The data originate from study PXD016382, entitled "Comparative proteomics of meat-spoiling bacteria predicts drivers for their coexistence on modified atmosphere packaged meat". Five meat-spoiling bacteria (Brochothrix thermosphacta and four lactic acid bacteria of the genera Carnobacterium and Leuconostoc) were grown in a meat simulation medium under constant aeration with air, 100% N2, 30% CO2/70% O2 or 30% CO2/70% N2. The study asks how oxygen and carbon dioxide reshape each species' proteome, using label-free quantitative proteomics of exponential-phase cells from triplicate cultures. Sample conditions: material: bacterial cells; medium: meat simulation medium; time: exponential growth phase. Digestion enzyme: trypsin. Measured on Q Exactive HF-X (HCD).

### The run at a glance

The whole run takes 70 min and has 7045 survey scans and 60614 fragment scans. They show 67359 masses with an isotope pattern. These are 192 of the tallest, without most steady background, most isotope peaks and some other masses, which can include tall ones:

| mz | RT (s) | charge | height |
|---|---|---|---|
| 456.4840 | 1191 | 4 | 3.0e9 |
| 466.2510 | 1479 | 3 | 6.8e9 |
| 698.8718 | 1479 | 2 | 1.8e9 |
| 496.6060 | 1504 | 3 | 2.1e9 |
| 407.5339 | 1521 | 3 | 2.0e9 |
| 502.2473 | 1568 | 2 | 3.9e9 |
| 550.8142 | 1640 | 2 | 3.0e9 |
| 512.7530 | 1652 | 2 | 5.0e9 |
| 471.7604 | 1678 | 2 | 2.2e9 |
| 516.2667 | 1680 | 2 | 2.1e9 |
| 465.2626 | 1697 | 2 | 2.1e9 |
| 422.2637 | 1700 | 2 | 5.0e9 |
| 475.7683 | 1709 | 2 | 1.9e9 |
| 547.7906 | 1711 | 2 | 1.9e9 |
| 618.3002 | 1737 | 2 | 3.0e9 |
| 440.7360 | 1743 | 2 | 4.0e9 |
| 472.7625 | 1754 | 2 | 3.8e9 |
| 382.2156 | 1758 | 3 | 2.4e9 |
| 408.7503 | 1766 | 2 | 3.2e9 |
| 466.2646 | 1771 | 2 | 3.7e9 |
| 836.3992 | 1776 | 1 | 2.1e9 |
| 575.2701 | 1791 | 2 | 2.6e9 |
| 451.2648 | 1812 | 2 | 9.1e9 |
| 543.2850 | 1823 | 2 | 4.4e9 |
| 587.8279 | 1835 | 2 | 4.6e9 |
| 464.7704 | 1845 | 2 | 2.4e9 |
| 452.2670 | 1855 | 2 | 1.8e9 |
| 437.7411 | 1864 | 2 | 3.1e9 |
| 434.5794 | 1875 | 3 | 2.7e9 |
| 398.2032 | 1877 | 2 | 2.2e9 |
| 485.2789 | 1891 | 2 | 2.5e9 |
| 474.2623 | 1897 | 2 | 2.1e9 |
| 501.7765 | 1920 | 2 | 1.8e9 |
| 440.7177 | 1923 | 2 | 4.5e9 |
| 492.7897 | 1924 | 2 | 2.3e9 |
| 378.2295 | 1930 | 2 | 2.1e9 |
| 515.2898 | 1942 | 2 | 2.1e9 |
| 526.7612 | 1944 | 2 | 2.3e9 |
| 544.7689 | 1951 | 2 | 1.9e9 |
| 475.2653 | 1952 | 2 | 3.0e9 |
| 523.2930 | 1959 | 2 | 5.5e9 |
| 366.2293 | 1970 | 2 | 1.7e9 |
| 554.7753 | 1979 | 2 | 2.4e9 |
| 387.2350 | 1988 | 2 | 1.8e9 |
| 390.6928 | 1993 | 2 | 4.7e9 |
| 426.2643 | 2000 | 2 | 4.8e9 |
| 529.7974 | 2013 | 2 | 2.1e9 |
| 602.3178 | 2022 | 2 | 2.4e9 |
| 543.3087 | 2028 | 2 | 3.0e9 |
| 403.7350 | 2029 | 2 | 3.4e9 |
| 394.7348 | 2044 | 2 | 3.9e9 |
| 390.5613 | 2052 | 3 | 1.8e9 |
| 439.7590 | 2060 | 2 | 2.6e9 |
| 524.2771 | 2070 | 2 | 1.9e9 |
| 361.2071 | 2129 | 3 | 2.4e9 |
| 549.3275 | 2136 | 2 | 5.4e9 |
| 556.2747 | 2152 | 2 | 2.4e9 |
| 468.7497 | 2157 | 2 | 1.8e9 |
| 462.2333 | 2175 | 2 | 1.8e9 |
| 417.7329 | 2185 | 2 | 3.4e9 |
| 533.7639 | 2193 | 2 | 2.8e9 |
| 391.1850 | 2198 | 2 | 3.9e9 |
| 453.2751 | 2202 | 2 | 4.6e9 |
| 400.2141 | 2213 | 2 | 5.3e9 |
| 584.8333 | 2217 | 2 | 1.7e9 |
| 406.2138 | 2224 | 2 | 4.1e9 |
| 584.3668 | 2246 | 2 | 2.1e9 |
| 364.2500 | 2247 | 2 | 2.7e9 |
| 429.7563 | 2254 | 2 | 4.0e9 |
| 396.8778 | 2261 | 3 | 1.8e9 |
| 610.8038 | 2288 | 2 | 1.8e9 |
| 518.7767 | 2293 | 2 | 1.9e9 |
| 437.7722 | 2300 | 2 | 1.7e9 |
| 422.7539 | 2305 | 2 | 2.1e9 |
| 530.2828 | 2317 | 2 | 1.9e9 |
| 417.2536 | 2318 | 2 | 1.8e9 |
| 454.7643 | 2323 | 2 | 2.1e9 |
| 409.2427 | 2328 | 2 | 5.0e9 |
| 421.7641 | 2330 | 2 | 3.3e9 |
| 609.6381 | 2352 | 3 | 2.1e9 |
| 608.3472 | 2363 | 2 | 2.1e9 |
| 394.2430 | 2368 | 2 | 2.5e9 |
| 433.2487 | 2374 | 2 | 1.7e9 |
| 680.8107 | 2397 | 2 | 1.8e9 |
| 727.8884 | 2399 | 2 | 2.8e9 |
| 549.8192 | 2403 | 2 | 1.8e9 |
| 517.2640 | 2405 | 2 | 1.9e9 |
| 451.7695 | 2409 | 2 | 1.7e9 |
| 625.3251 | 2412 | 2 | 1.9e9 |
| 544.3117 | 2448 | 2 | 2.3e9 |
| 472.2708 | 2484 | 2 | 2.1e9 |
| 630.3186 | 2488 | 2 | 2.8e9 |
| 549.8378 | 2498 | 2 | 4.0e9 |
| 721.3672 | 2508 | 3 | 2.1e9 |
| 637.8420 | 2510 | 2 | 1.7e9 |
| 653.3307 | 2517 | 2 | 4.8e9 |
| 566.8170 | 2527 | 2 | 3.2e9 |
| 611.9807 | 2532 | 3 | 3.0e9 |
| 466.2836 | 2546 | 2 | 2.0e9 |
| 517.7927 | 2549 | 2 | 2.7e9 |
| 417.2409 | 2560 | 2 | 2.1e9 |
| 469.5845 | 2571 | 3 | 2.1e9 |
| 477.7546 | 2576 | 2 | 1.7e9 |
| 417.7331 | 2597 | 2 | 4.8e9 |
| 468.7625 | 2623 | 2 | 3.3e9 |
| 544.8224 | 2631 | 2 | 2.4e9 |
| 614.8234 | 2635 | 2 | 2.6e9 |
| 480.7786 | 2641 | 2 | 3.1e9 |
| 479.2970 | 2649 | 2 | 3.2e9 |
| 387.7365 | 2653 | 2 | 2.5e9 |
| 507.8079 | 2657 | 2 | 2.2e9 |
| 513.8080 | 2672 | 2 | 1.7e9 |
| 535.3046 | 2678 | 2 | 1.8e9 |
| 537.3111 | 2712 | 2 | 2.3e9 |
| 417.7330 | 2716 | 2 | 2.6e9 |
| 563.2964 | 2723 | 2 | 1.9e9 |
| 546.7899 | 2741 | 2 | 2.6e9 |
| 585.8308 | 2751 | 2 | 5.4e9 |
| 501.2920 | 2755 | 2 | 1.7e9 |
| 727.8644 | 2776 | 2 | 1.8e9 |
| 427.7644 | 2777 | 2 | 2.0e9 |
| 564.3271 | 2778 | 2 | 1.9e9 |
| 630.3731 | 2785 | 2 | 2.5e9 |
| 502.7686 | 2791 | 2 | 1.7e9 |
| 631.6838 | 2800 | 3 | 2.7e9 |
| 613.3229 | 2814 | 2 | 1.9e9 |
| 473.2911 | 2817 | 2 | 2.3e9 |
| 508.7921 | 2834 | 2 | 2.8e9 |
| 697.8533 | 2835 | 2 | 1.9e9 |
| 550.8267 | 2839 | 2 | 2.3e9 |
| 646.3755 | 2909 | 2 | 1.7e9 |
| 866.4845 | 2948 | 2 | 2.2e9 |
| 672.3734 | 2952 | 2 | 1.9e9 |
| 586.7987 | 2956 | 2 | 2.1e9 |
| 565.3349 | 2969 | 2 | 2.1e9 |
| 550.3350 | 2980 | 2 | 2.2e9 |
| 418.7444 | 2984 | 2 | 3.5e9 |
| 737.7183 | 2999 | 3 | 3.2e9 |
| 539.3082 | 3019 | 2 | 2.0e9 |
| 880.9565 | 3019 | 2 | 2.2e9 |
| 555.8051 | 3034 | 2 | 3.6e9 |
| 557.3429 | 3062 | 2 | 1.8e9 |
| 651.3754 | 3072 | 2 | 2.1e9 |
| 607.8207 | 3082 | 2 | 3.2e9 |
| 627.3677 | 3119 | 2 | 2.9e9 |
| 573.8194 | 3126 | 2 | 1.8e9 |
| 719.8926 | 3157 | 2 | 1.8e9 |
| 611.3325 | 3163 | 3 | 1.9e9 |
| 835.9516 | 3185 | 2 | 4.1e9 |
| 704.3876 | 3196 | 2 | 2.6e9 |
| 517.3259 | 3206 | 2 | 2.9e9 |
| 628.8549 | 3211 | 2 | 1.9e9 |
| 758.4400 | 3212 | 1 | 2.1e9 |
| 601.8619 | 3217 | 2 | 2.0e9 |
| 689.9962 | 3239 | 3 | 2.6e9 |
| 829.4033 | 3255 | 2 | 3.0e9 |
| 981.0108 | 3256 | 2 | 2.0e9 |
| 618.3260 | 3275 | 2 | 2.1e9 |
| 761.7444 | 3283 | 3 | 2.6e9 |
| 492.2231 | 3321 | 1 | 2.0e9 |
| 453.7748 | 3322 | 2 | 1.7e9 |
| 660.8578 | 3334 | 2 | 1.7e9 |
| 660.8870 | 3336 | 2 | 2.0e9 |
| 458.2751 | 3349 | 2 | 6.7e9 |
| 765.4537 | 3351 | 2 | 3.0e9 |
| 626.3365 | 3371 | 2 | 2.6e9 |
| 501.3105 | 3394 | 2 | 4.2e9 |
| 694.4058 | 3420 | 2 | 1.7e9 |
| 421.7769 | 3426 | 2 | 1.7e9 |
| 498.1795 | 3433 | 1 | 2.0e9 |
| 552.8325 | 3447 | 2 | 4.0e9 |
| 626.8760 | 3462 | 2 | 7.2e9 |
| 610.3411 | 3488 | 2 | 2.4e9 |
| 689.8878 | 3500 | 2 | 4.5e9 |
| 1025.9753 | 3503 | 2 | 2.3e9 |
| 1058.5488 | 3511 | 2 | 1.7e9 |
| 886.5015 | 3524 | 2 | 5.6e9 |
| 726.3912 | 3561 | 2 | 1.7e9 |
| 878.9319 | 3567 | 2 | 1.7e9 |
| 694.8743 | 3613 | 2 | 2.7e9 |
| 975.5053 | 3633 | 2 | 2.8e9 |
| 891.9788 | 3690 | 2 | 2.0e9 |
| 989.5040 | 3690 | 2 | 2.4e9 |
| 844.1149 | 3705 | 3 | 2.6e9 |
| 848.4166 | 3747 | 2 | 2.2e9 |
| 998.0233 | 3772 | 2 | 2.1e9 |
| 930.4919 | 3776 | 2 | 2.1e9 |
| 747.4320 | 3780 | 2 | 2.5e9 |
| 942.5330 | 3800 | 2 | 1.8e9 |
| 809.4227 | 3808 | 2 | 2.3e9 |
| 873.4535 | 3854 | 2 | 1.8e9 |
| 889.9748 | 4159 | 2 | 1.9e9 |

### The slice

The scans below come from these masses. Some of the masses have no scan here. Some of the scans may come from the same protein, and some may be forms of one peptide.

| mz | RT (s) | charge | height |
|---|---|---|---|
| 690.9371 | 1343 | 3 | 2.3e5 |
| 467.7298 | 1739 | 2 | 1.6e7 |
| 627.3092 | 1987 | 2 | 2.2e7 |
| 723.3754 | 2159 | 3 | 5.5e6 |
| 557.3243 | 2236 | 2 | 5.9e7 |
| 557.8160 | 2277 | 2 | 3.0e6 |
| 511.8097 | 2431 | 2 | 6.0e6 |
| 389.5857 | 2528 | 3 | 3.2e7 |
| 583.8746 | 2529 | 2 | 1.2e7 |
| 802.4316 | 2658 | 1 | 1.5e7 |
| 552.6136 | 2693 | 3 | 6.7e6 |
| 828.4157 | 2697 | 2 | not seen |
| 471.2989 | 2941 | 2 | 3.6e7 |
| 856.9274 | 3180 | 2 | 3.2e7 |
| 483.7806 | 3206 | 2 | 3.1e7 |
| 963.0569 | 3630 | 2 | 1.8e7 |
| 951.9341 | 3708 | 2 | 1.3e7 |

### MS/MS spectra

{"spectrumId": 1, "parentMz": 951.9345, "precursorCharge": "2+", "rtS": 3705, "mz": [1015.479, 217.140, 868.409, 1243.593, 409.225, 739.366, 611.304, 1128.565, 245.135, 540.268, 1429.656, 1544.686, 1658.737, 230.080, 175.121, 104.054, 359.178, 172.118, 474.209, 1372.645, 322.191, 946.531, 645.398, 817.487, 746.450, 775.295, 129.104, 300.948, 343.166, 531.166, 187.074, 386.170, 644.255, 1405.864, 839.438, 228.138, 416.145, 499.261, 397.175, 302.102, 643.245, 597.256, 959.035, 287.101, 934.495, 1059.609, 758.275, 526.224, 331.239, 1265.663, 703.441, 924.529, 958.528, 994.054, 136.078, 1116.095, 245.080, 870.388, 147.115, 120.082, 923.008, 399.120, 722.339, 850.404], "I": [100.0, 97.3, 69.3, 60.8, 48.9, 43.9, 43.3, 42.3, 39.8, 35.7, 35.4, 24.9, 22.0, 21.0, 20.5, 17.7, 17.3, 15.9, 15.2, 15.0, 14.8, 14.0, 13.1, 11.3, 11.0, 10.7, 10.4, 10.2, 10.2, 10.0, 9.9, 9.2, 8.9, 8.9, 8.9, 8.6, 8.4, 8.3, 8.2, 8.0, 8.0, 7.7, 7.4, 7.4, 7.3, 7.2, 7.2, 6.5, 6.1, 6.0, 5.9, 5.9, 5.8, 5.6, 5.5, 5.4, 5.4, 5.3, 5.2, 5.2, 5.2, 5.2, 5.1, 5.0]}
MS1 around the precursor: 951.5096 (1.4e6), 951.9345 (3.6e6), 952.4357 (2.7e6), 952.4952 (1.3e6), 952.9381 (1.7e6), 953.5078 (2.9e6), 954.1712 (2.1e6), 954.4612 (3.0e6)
What each peak is: immonium M at 104.054, immonium F at 120.082, y1 at 175.121, int GE at 187.074, a2 at 217.140, int LN at 228.138, int ND at 230.080, int ED at 245.080, b2 at 245.135, int NDG at 287.101, int DGE at 302.102, y2 at 322.191, int LND at 343.166, b3 at 359.178, y3 at 409.225, int NDGE at 416.145, b4 at 474.209, y4 at 540.268, y5 at 611.304, b6-NH3 at 643.245, y6-NH3 at 722.339, y6 at 739.366, b7-NH3 at 758.275, b7 at 775.295, y7-H2O at 850.404, y7 at 868.409, y8 at 1015.479, y9 at 1128.565, y10 at 1243.593, y11 at 1372.645, y12 at 1429.656, y13 at 1544.686, y14 at 1658.737
Candidate sequences:
- MLNDGEDLFEQAMSFR | 99%
Protein: a variant or close relative of GTPase (C122C_0569, A0ABM9V139)

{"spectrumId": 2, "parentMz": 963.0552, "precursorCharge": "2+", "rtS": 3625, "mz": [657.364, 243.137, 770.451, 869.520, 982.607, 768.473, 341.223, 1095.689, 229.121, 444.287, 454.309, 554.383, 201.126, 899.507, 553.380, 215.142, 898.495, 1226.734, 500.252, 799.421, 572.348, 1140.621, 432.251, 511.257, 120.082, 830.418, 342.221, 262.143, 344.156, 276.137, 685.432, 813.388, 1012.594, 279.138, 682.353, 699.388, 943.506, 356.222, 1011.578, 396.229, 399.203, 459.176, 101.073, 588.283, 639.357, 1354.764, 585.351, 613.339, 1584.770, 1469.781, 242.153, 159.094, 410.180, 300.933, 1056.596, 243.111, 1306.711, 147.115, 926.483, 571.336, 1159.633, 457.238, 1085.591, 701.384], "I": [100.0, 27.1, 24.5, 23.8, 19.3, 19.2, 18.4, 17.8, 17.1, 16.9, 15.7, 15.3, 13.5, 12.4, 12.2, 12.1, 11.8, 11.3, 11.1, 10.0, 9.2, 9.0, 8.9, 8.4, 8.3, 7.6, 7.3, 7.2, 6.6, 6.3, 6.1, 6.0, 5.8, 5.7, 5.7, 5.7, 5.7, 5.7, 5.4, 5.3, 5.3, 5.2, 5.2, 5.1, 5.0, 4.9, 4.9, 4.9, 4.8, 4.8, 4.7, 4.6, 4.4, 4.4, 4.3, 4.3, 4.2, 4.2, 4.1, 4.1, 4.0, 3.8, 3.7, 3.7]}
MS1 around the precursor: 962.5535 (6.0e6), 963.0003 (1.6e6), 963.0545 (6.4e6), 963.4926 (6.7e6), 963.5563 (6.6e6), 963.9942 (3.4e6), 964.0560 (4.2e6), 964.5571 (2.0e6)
What each peak is: immonium Q at 101.073, y1 at 147.115, int LD-CO at 201.126, a2 at 215.142, int LD at 229.121, int NQ at 243.111, b2 at 243.137, y2 at 262.143, b3 at 356.222, int IPQG at 396.229, y4 at 432.251, int PQGLD at 511.257, y6-H2O at 639.357, y6 at 657.364, b6-NH3 at 682.353, y7 at 770.451, b7-NH3 at 813.388, b7 at 830.418, y8 at 869.520, b8-NH3 at 926.483, b8 at 943.506, y9 at 982.607, b9 at 1056.596, y10 at 1095.689, y11 at 1226.734
Candidate sequences:
- IEITNQMLIVIPQGLDK | 50%
- IEITNQMLIVIPQGIDK | 50%
Protein: Bacterial Pleckstrin homology domain-containing protein (KIJ12_07430, A0A9Q3XTC5)
Apparently also in the isolation window: VDFQEFM[+15.9949]IMPVGAPTVK (2+, m/z 962.99): y4 at 444.287, y6 at 572.348, y8 at 768.473, y10 at 1012.594, y11 at 1159.633, y12 at 1306.711

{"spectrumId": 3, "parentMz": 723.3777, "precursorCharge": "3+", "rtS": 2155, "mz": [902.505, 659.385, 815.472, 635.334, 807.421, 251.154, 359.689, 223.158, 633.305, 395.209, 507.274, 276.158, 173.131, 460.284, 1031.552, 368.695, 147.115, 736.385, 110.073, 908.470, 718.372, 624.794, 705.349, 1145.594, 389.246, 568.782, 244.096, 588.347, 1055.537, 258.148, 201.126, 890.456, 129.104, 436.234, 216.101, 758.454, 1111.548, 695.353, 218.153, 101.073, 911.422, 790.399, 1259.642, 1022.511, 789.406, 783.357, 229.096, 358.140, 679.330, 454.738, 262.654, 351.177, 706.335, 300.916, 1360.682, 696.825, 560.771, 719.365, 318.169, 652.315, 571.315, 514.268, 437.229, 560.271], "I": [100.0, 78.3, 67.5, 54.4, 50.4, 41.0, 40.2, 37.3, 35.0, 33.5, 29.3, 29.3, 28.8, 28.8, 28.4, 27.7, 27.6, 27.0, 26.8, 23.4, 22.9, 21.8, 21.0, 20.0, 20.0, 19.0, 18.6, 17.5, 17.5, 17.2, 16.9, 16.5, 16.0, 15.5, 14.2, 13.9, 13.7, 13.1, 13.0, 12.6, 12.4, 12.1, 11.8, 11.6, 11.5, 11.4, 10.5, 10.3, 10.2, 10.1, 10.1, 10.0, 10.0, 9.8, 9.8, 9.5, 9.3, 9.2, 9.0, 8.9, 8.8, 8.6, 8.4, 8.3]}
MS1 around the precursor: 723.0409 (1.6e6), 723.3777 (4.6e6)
What each peak is: immonium Q at 101.073, immonium H at 110.073, y1-H2O at 129.104, y1 at 147.115, int TN at 216.101, a2 at 223.158, int NN at 229.096, int NE at 244.096, b2 at 251.154, y2-H2O at 258.148, y2 at 276.158, b6(2+) at 318.169, int NNE at 358.140, b7-H2O(2+) at 359.689, b7(2+) at 368.695, y3 at 389.246, b8-H2O(2+) at 395.209, b4 at 436.234, b9(2+) at 454.738, y4 at 460.284, b5 at 507.274, b11-NH3(2+) at 560.271, b11-NH3(2+) 13C at 560.771, b11(2+) at 568.782, y5-NH3 at 571.315, y5 at 588.347, b12-NH3(2+) at 624.794, b12(2+) at 633.305, b6 at 635.334, y6 at 659.385, b14-NH3(2+) at 696.825, b7-H2O at 718.372, b7-NH3 at 719.365, b7 at 736.385, y7 at 758.454, b8-H2O at 789.406, b8-NH3 at 790.399, b8 at 807.421, y8 at 815.472, b9-H2O at 890.456, y9 at 902.505, b9 at 908.470, b10 at 1022.511, y10 at 1031.552, y11 at 1145.594, y12 at 1259.642, y13 at 1360.682
Candidate sequences:
- HIANAQTATNNESGVAQAIEK with an M+1 precursor | 99%
Protein: Cof-type HAD-IIB family hydrolase (KIJ12_00285, A0A9Q3XS41)

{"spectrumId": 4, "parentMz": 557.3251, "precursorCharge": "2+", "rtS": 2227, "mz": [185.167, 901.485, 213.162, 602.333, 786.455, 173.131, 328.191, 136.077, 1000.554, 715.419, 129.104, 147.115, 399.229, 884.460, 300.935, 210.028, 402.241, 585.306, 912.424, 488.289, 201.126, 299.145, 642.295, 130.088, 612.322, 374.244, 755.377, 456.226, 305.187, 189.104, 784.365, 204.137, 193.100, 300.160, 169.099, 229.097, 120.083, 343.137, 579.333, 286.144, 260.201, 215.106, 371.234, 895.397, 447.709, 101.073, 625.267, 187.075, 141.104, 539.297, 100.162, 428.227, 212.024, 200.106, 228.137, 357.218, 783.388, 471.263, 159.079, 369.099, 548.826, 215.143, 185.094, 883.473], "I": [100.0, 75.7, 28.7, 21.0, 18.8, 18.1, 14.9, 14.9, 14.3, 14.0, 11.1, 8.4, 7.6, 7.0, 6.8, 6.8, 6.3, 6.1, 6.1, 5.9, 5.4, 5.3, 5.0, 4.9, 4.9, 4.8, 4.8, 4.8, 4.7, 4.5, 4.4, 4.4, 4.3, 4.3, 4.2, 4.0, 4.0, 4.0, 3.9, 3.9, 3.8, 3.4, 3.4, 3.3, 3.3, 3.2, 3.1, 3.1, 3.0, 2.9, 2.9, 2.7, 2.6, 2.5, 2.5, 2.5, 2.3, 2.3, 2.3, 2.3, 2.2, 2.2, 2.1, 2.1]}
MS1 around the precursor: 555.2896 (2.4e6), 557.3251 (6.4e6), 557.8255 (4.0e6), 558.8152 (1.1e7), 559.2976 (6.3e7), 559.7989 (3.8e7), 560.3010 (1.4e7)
What each peak is: y1-H2O at 129.104, y1-NH3 at 130.088, y1 at 147.115, int DA-CO at 159.079, a2 at 185.167, int DA at 187.075, b2 at 213.162, int VD at 215.106, int IN at 228.137, int NN at 229.097, y2 at 260.201, int VDA at 286.144, int DAI at 300.160, b3 at 328.191, y3-NH3 at 357.218, a4 at 371.234, y3 at 374.244, b4 at 399.229, int INNN at 456.226, y4-NH3 at 471.263, y4 at 488.289, y5-NH3 at 585.306, y5 at 602.333, y6 at 715.419, y7 at 786.455, y8-H2O at 883.473, y8-NH3 at 884.460, y8 at 901.485, y9 at 1000.554
Candidate sequences:
- IVDAINNNIK | 99%
Protein: Bacterial Pleckstrin homology domain-containing protein (KIJ12_07430, A0A9Q3XTC5)

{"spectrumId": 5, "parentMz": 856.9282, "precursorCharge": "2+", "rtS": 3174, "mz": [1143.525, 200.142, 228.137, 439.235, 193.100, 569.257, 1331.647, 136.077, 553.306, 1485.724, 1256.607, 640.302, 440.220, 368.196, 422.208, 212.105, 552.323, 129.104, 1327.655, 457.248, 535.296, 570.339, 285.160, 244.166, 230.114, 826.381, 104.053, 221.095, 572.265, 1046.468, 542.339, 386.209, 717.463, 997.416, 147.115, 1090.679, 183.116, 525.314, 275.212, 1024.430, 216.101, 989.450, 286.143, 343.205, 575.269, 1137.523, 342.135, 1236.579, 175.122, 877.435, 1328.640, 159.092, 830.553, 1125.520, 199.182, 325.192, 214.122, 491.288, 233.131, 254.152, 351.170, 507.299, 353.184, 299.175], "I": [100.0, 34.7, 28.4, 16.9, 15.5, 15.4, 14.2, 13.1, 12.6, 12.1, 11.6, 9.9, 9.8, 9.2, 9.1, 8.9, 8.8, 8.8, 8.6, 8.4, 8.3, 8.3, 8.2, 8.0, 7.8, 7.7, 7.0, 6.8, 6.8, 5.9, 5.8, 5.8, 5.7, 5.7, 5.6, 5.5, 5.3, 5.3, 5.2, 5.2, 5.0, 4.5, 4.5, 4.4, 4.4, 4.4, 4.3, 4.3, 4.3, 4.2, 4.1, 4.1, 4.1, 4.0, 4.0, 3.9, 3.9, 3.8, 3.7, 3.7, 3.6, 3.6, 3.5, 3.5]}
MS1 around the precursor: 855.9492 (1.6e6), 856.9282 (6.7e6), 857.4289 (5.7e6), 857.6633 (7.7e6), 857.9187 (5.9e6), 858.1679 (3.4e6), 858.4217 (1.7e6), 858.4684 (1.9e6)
What each peak is: y1-H2O at 129.104, immonium Y at 136.077, y1 at 147.115, immonium W at 159.092, int GY-CO at 193.100, a2 at 200.142, int GTA-H2O at 212.105, int AGS at 216.101, int GY at 221.095, b2 at 228.137, int GTA at 230.114, b3 at 285.160, int LGTA at 343.205, b4-H2O at 368.196, b4 at 386.209, b5-H2O at 439.235, b5-NH3 at 440.220, b5 at 457.248, a6 at 542.339, b6-H2O at 552.323, b6-NH3 at 553.306, y5 at 569.257, b6 at 570.339, y10(2+) at 572.265, int PGYWA at 575.269, y6 at 640.302, y7 at 826.381, y8 at 989.450, y9 at 1046.468, y10-H2O at 1125.520, y10 at 1143.525, y11 at 1256.607, y12 at 1327.655, y14 at 1485.724
Candidate sequences:
- NLGTALPGYWAGSYDK | 99%
Protein: Bacterial Pleckstrin homology domain-containing protein (KIJ12_07430, A0A9Q3XTC5)

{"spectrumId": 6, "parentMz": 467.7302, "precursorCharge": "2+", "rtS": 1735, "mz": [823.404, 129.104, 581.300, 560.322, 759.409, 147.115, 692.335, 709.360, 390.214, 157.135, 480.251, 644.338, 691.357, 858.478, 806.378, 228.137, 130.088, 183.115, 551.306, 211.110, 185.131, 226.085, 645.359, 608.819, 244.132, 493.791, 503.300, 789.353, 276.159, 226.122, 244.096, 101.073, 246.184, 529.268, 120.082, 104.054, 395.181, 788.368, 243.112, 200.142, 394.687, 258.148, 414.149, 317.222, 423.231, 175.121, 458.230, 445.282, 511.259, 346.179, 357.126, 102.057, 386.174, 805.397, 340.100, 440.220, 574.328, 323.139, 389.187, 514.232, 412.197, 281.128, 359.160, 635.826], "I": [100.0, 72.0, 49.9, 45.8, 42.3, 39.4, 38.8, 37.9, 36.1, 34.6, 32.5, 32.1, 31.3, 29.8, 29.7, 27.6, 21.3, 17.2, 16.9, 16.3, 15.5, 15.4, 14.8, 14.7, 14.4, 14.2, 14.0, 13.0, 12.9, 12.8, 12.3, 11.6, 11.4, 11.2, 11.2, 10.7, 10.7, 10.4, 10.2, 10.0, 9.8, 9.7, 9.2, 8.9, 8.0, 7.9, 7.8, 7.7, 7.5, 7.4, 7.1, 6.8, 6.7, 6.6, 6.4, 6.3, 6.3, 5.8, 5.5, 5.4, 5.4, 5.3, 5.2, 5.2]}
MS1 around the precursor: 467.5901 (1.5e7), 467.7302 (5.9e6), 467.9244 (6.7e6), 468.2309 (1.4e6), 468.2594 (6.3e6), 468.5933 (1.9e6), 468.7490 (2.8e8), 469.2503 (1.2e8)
What each peak is: -
Candidate sequences: unidentified

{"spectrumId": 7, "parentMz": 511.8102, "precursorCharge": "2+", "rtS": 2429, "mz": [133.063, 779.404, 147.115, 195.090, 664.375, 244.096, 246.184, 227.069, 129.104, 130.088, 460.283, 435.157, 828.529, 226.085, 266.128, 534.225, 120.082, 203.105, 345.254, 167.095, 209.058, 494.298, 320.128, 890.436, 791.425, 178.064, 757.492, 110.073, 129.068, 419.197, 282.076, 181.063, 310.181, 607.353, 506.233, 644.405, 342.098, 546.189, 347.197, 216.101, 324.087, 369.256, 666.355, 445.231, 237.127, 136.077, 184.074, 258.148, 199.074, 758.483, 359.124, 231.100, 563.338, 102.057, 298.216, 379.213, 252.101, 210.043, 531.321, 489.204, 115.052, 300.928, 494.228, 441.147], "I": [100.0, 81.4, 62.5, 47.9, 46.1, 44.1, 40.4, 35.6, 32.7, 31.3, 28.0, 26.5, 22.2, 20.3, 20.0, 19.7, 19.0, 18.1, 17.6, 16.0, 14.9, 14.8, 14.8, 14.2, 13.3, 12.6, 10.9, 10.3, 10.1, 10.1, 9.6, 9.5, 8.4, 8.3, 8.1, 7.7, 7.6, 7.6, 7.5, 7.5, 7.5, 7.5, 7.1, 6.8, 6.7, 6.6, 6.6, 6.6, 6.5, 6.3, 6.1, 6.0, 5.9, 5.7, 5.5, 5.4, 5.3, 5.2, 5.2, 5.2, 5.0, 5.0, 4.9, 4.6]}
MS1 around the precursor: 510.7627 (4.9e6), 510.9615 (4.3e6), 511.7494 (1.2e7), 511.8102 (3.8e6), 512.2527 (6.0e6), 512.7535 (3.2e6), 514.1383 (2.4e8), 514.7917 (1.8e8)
What each peak is: immonium E at 102.057, immonium H at 110.073, y1-H2O at 129.104, y1-NH3 at 130.088, y1 at 147.115, a2 at 167.095, b2 at 195.090, y2-H2O at 258.148, b3 at 266.128, int ALL at 298.216, y3 at 347.197, int ALLA at 369.256, b4 at 379.213, y4 at 460.283, y5 at 531.321, b6 at 563.338, y6 at 644.405, y7 at 757.492, y8 at 828.529
Candidate sequences:
- GHALLALAEK | 99%
Protein: Cof-type HAD-IIB family hydrolase (KIJ12_00285, A0A9Q3XS41)
Apparently also in the isolation window: DQDGFDVVK (2+, m/z 511.75): b2 at 244.096, y2 at 246.184, y3 at 345.254, b3 at 359.124, y5 at 607.353, y6 at 664.375, y7 at 779.404

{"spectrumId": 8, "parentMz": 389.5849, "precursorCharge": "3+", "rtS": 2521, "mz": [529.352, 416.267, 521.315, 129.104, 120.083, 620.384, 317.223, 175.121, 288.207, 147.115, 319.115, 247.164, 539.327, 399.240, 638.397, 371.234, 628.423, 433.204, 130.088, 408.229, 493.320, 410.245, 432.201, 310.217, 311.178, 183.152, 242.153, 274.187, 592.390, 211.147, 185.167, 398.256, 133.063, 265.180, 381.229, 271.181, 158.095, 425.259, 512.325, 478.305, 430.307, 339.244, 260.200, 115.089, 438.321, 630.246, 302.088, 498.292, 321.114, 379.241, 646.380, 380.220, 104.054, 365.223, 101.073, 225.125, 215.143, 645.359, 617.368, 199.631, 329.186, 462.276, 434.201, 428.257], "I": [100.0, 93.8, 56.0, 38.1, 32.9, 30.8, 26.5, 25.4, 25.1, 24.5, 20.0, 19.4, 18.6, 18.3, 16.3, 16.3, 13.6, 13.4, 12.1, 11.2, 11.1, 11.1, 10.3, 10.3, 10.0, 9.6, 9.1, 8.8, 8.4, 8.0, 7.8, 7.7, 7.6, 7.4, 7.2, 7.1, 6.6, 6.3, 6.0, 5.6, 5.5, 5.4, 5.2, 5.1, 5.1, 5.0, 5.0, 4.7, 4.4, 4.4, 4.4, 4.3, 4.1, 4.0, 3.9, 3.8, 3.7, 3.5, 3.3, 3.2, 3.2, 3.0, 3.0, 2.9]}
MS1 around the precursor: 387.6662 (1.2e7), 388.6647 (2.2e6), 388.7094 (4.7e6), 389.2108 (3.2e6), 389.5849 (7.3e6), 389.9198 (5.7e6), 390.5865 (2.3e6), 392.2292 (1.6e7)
What each peak is: immonium Q at 101.073, y1-NH3 at 158.095, y1 at 175.121, int PI-CO at 183.152, int PI at 211.147, int IQ at 242.153, y4(2+) at 265.180, y2-NH3 at 271.181, y2 at 288.207, int PIV at 310.217, b3-H2O at 311.178, b3 at 329.186, int KPI at 339.244, y3-H2O at 398.256, y3-NH3 at 399.240, b4-H2O at 408.229, y3 at 416.267, y4-NH3 at 512.325, b5-H2O at 521.315, y4 at 529.352, b5 at 539.327, b6-H2O at 620.384, y5 at 628.423, b6 at 638.397
Candidate sequences:
- EAKPIVIQLR | 99%
Protein: Bacterial Pleckstrin homology domain-containing protein (KIJ12_07430, A0A9Q3XTC5)

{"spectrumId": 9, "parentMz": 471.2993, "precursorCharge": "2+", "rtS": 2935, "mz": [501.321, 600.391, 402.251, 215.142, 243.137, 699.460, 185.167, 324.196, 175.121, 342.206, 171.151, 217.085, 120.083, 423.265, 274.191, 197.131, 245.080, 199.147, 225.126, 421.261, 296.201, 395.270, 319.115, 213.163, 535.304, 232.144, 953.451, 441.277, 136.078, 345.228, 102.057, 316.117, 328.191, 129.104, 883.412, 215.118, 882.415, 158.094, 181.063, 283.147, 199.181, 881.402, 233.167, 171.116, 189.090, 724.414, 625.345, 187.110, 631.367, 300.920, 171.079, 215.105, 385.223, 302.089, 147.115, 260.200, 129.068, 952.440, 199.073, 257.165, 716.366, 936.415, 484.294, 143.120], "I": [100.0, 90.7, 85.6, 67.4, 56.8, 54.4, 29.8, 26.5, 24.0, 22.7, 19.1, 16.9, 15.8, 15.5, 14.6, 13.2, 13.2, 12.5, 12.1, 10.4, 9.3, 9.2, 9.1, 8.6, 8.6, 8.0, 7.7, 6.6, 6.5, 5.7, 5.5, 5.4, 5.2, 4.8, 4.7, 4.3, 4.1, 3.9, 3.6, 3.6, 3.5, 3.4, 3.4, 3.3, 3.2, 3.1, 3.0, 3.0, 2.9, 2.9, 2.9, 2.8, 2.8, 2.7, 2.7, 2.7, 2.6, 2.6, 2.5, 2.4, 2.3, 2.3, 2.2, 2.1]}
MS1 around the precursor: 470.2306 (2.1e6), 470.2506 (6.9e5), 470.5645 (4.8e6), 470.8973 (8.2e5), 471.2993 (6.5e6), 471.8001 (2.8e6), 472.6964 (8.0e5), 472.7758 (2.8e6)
What each peak is: a1 at 102.057, int GL-CO at 143.120, y1-NH3 at 158.094, int GL at 171.116, int VV-CO at 171.151, y1 at 175.121, int LV-CO at 185.167, int VV at 199.147, int LV at 213.163, y2-NH3 at 215.118, a2 at 215.142, b2-H2O at 225.126, y2 at 232.144, b2 at 243.137, b3-H2O at 324.196, b3 at 342.206, y3 at 345.228, y4-NH3 at 385.223, y4 at 402.251, b4-H2O at 423.265, b4 at 441.277, y5-NH3 at 484.294, y5 at 501.321, y6 at 600.391, y7 at 699.460
Candidate sequences:
- ELVVVGLGR | 99%
Protein: GTPase (C122C_0569, A0ABM9V139)

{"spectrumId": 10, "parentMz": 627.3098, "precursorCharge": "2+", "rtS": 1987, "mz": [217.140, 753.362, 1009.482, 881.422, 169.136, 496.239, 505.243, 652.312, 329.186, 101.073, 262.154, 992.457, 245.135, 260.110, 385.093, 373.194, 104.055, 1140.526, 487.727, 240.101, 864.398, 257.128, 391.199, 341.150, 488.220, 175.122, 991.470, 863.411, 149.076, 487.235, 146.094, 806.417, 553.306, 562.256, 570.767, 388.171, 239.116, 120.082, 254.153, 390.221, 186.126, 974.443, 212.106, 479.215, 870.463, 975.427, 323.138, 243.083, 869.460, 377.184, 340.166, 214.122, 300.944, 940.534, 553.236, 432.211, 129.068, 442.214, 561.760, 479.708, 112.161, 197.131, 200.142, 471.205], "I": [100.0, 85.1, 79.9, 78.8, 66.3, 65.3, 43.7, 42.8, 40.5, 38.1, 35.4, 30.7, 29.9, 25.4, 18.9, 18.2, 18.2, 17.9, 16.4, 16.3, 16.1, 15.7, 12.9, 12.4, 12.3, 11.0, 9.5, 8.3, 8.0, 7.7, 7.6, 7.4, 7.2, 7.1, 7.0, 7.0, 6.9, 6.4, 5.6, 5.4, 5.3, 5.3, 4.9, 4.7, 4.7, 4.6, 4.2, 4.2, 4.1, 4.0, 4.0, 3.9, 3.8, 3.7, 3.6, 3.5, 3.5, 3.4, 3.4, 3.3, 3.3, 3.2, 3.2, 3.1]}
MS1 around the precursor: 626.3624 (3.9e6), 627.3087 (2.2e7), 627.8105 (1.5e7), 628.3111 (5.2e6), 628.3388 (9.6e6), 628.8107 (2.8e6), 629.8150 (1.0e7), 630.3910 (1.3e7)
What each peak is: immonium Q at 101.073, immonium M at 104.055, immonium F at 120.082, y1 at 175.122, a2 at 217.140, b2 at 245.135, int QQ at 257.128, int MQ at 260.110, y2 at 262.154, b3 at 373.194, y6(2+) at 377.184, int MQQ at 388.171, y3 at 391.199, y7-H2O(2+) at 432.211, y4-H2O at 487.235, y4-NH3 at 488.220, y8-H2O(2+) at 496.239, y4 at 505.243, y9-H2O(2+) at 561.760, y9-NH3(2+) at 562.256, y9(2+) at 570.767, y5 at 652.312, y6 at 753.362, b7 at 863.411, y7-NH3 at 864.398, y7 at 881.422, b8-NH3 at 975.427, y8-H2O at 991.470, b8 at 992.457, y8 at 1009.482, y9 at 1140.526
Candidate sequences:
- IMQQTFNESR | 99%
Protein: GTPase (C122C_0569, A0ABM9V139)

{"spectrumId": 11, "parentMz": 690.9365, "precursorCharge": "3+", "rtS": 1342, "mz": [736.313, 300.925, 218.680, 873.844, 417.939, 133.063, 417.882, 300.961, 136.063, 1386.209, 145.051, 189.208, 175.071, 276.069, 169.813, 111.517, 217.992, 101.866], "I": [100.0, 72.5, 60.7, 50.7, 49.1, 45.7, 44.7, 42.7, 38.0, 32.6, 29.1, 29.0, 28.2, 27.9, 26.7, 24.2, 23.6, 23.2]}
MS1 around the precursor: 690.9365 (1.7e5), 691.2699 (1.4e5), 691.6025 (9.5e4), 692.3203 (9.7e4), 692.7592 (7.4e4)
What each peak is: -
Candidate sequences: no confident match

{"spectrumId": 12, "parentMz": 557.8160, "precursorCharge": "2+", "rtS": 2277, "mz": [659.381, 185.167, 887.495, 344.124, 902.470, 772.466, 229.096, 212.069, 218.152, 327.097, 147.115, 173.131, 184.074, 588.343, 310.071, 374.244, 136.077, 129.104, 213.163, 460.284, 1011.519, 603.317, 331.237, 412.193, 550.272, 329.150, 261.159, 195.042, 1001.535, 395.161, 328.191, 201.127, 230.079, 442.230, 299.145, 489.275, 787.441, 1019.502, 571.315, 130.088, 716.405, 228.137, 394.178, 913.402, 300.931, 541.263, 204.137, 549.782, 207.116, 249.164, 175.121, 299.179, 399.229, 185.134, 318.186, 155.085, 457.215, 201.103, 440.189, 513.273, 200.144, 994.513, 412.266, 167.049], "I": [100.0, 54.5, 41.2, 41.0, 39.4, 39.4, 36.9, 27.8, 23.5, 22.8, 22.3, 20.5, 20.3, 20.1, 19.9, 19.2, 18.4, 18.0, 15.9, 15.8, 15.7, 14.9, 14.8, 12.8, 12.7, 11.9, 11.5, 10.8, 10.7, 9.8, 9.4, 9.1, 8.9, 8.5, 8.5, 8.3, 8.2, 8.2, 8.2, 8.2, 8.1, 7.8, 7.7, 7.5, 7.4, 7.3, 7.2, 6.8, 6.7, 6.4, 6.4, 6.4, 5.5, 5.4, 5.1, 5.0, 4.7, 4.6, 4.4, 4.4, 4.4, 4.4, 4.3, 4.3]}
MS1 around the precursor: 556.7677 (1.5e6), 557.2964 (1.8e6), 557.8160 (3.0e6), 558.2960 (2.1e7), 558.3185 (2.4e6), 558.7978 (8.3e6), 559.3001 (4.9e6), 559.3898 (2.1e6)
Compared with scan 4, the neutral mass is about 0.98 Da heavier. The peaks in common include scan 4's b2, b3, b4, y1 and y3. Shifted by that mass: scan 4's y4 to 489.275, y5 to 603.317, y6 to 716.405, y7 to 787.441, y8 to 902.470.
What each peak is: y1-H2O at 129.104, y1-NH3 at 130.088, y1 at 147.115, a2 at 185.167, b2 at 213.163, b3 at 328.191, int NN[+0.9840]N at 344.124, y3 at 374.244, b4 at 399.229, y4 at 489.275, y5 at 603.317, y6 at 716.405, y7 at 787.441, y8 at 902.470, y9 at 1001.535
Candidate sequences:
- IVDAINN[+0.9840]NIK | 95%
Protein: Bacterial Pleckstrin homology domain-containing protein (KIJ12_07430, A0A9Q3XTC5)

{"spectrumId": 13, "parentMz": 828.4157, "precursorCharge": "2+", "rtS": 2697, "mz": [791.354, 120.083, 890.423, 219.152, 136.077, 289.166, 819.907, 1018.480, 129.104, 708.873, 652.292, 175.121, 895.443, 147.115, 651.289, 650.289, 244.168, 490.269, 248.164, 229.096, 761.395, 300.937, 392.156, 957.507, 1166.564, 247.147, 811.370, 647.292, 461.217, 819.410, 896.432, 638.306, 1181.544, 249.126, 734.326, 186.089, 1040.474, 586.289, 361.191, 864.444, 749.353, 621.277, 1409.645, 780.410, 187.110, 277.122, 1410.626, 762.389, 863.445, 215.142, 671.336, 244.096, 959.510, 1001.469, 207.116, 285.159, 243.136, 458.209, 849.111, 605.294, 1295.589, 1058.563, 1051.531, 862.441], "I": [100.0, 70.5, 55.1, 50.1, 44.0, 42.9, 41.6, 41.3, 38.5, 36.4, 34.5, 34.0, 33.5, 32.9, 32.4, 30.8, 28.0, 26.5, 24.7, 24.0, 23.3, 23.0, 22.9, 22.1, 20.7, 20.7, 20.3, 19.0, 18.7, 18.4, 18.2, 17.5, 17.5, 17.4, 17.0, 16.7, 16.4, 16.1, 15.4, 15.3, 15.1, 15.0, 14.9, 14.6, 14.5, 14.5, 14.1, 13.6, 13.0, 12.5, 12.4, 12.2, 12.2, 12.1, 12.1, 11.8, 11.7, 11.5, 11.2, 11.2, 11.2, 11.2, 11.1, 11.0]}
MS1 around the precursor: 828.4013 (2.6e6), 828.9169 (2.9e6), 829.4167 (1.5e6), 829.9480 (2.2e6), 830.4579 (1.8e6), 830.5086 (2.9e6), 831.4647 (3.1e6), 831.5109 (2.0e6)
What each peak is: immonium F at 120.083, y1-H2O at 129.104, y1 at 147.115, y2 at 248.164, y4 at 490.269, y5 at 605.294, y7 at 761.395, b6 at 780.410, parent-H2O(2+) at 819.410, parent-NH3(2+) at 819.907, b7 at 895.443, b9 at 1051.531, b10 at 1166.564
Candidate sequences:
- RFSEFLDGVDNQTK | 90%
Protein: GTPase (C122C_0569, A0ABM9V139)

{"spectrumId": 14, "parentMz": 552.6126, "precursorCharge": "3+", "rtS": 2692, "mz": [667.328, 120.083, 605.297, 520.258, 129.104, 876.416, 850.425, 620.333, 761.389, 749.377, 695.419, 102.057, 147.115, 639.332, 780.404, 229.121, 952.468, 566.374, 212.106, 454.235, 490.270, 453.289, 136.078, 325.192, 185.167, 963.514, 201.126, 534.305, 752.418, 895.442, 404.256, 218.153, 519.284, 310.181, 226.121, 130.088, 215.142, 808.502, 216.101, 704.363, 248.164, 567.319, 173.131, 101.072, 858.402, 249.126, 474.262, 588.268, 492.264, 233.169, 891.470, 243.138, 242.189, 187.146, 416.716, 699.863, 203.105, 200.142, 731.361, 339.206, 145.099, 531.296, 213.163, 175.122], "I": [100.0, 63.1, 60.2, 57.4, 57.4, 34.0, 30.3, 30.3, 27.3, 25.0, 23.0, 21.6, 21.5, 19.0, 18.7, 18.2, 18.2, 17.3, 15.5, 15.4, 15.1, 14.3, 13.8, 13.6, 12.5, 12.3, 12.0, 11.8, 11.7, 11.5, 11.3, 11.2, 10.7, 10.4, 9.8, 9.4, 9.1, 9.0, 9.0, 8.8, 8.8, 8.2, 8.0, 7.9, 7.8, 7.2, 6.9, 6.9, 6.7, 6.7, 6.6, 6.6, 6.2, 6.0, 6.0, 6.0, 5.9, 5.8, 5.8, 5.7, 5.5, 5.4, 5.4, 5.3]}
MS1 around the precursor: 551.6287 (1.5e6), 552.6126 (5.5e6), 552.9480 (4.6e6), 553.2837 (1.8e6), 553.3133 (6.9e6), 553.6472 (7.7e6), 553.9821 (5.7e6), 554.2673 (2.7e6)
Same neutral mass as scan 13, in a different charge state and at about the same time. The peaks in common include scan 13's b7, y1, y2, y4, y5 and y7.
What each peak is: immonium Q at 101.072, immonium E at 102.057, immonium F at 120.083, y1-H2O at 129.104, y1-NH3 at 130.088, y1 at 147.115, int LD-CO at 201.126, int LD at 229.121, y2 at 248.164, y4 at 490.270, a4 at 492.264, b4 at 520.258, y5-NH3 at 588.268, y5 at 605.297, a5 at 639.332, b5 at 667.328, y6 at 704.363, y7 at 761.389, y8-H2O at 858.402, y8 at 876.416, b7 at 895.442, b8 at 952.468
Candidate sequences:
- RFSEFLDGVDNQTK | 99%
Protein: GTPase (C122C_0569, A0ABM9V139)

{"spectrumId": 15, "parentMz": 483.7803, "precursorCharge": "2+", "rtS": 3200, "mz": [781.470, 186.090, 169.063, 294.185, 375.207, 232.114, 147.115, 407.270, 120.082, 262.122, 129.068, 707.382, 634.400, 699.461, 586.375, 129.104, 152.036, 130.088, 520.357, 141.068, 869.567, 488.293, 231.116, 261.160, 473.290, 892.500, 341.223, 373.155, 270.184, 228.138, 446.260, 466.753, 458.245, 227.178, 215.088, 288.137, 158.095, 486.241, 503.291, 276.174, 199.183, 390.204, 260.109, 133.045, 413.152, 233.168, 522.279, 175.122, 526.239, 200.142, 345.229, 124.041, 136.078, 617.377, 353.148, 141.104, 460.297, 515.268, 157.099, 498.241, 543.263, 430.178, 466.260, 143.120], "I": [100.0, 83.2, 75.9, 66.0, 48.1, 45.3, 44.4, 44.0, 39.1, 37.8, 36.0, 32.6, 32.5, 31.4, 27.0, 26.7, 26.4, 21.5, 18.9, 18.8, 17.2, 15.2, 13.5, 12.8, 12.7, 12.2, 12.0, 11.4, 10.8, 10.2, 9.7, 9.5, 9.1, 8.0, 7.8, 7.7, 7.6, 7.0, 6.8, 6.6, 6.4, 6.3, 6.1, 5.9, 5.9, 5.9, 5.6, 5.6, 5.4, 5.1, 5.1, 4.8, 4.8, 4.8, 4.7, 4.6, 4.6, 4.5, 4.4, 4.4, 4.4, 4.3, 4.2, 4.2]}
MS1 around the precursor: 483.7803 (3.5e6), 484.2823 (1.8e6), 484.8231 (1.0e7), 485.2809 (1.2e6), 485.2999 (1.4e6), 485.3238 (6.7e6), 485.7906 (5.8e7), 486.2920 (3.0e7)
What each peak is: immonium F at 120.082, y1-H2O at 129.104, y1-NH3 at 130.088, y1 at 147.115, a2 at 158.095, b2-NH3 at 169.063, b2 at 186.090, int IL-CO at 199.183, int NI-CO at 200.142, int IL at 227.178, int NI at 228.138, int FN at 262.122, y2-H2O at 276.174, y2 at 294.185, int NIL at 341.223, int FNI at 375.207, y3 at 407.270, b4-NH3 at 430.178, int FNIL at 488.293, y4 at 520.357, b5-NH3 at 543.263, y5-NH3 at 617.377, y5 at 634.400, y6 at 781.470, y7-NH3 at 892.500
Candidate sequences:
- GQFNILFK | 99%
Protein: GTPase (C122C_0569, A0ABM9V139)

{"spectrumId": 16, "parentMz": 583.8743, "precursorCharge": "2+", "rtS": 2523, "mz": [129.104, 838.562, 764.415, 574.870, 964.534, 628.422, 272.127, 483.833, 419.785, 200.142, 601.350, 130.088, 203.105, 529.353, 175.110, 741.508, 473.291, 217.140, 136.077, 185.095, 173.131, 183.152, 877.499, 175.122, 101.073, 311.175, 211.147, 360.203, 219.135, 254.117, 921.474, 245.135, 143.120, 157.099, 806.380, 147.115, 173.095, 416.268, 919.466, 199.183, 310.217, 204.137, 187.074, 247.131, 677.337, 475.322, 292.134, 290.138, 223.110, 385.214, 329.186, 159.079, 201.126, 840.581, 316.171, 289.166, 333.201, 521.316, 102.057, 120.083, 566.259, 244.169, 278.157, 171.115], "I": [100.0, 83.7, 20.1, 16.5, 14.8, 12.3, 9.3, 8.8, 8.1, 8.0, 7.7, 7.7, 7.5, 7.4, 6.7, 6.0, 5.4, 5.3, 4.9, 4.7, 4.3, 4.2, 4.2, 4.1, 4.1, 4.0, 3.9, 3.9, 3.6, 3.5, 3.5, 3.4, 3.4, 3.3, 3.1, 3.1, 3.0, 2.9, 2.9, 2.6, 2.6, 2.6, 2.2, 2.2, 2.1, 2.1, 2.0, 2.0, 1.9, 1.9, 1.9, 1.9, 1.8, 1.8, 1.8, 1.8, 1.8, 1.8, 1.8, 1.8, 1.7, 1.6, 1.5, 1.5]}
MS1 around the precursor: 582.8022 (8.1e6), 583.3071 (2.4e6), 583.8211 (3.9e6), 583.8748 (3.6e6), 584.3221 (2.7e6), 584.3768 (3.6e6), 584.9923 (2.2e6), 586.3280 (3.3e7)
The same neutral mass as scan 8, in a different charge state and at about the same time. The peaks in common include that scan's b3, y1, y3, y4 and y5.
What each peak is: immonium Q at 101.073, a1 at 102.057, a2 at 173.095, y1 at 175.122, int PIV at 310.217, b3-H2O at 311.175, b3 at 329.186, y3 at 416.268, y7(2+) at 419.785, y8-NH3(2+) at 475.322, y8(2+) at 483.833, b5-H2O at 521.316, y4 at 529.353, parent-H2O(2+) at 574.870, y5 at 628.422, y6 at 741.508, y7 at 838.562
Candidate sequences:
- EAKPIVIQLR | 99%
Protein: Bacterial Pleckstrin homology domain-containing protein (KIJ12_07430, A0A9Q3XTC5)
Apparently also in the isolation window: TTSIYQLANR (2+, m/z 583.82): b2 at 203.105, y2 at 289.166, b3 at 290.138, y3 at 360.203, y4 at 473.291, y5 at 601.350, y6 at 764.415, y7 at 877.499, y8 at 964.534

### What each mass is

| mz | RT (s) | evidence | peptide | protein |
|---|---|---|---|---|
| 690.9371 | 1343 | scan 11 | unassigned | - |
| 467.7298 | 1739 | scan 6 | unassigned | - |
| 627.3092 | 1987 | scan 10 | IMQQTFNESR | GTPase (A0ABM9V139) |
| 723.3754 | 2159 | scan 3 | HIANAQTATNNESGVAQAIEK with an M+1 precursor | Cof-type HAD-IIB family hydrolase (A0A9Q3XS41) |
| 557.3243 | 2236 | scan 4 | IVDAINNNIK | Bacterial Pleckstrin homology domain-containing protein (A0A9Q3XTC5) |
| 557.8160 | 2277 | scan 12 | IVDAINN[+0.9840]NIK | Bacterial Pleckstrin homology domain-containing protein (A0A9Q3XTC5) |
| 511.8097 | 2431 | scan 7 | GHALLALAEK | Cof-type HAD-IIB family hydrolase (A0A9Q3XS41) |
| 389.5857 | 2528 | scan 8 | EAKPIVIQLR | Bacterial Pleckstrin homology domain-containing protein (A0A9Q3XTC5) |
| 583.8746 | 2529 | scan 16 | EAKPIVIQLR | Bacterial Pleckstrin homology domain-containing protein (A0A9Q3XTC5) |
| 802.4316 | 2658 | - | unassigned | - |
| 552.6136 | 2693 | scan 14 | RFSEFLDGVDNQTK | GTPase (A0ABM9V139) |
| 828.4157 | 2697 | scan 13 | RFSEFLDGVDNQTK | GTPase (A0ABM9V139) |
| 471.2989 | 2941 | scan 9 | ELVVVGLGR | GTPase (A0ABM9V139) |
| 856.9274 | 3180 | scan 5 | NLGTALPGYWAGSYDK | Bacterial Pleckstrin homology domain-containing protein (A0A9Q3XTC5) |
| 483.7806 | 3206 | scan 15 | GQFNILFK | GTPase (A0ABM9V139) |
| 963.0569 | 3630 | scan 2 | IEITNQMLIVIPQGLDK (I or L uncertain) | Bacterial Pleckstrin homology domain-containing protein (A0A9Q3XTC5) |
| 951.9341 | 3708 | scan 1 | MLNDGEDLFEQAMSFR | a variant or close relative of GTPase (A0ABM9V139) |

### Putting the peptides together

- Scans 1, 9, 10, 13, 14 and 15: 5 peptides of GTPase (C122C_0569, A0ABM9V139) or of its close relatives.
- Scans 2, 4, 5, 8, 12 and 16: 4 peptides of Bacterial Pleckstrin homology domain-containing protein (KIJ12_07430, A0A9Q3XTC5). These scans cover residues 5-21, 54-69, 81-90 and 107-116 of its 116 residues.
- Scans 3 and 7: 2 peptides of Cof-type HAD-IIB family hydrolase (KIJ12_00285, A0A9Q3XS41). These scans cover residues 199-208 and 247-267 of its 272 residues.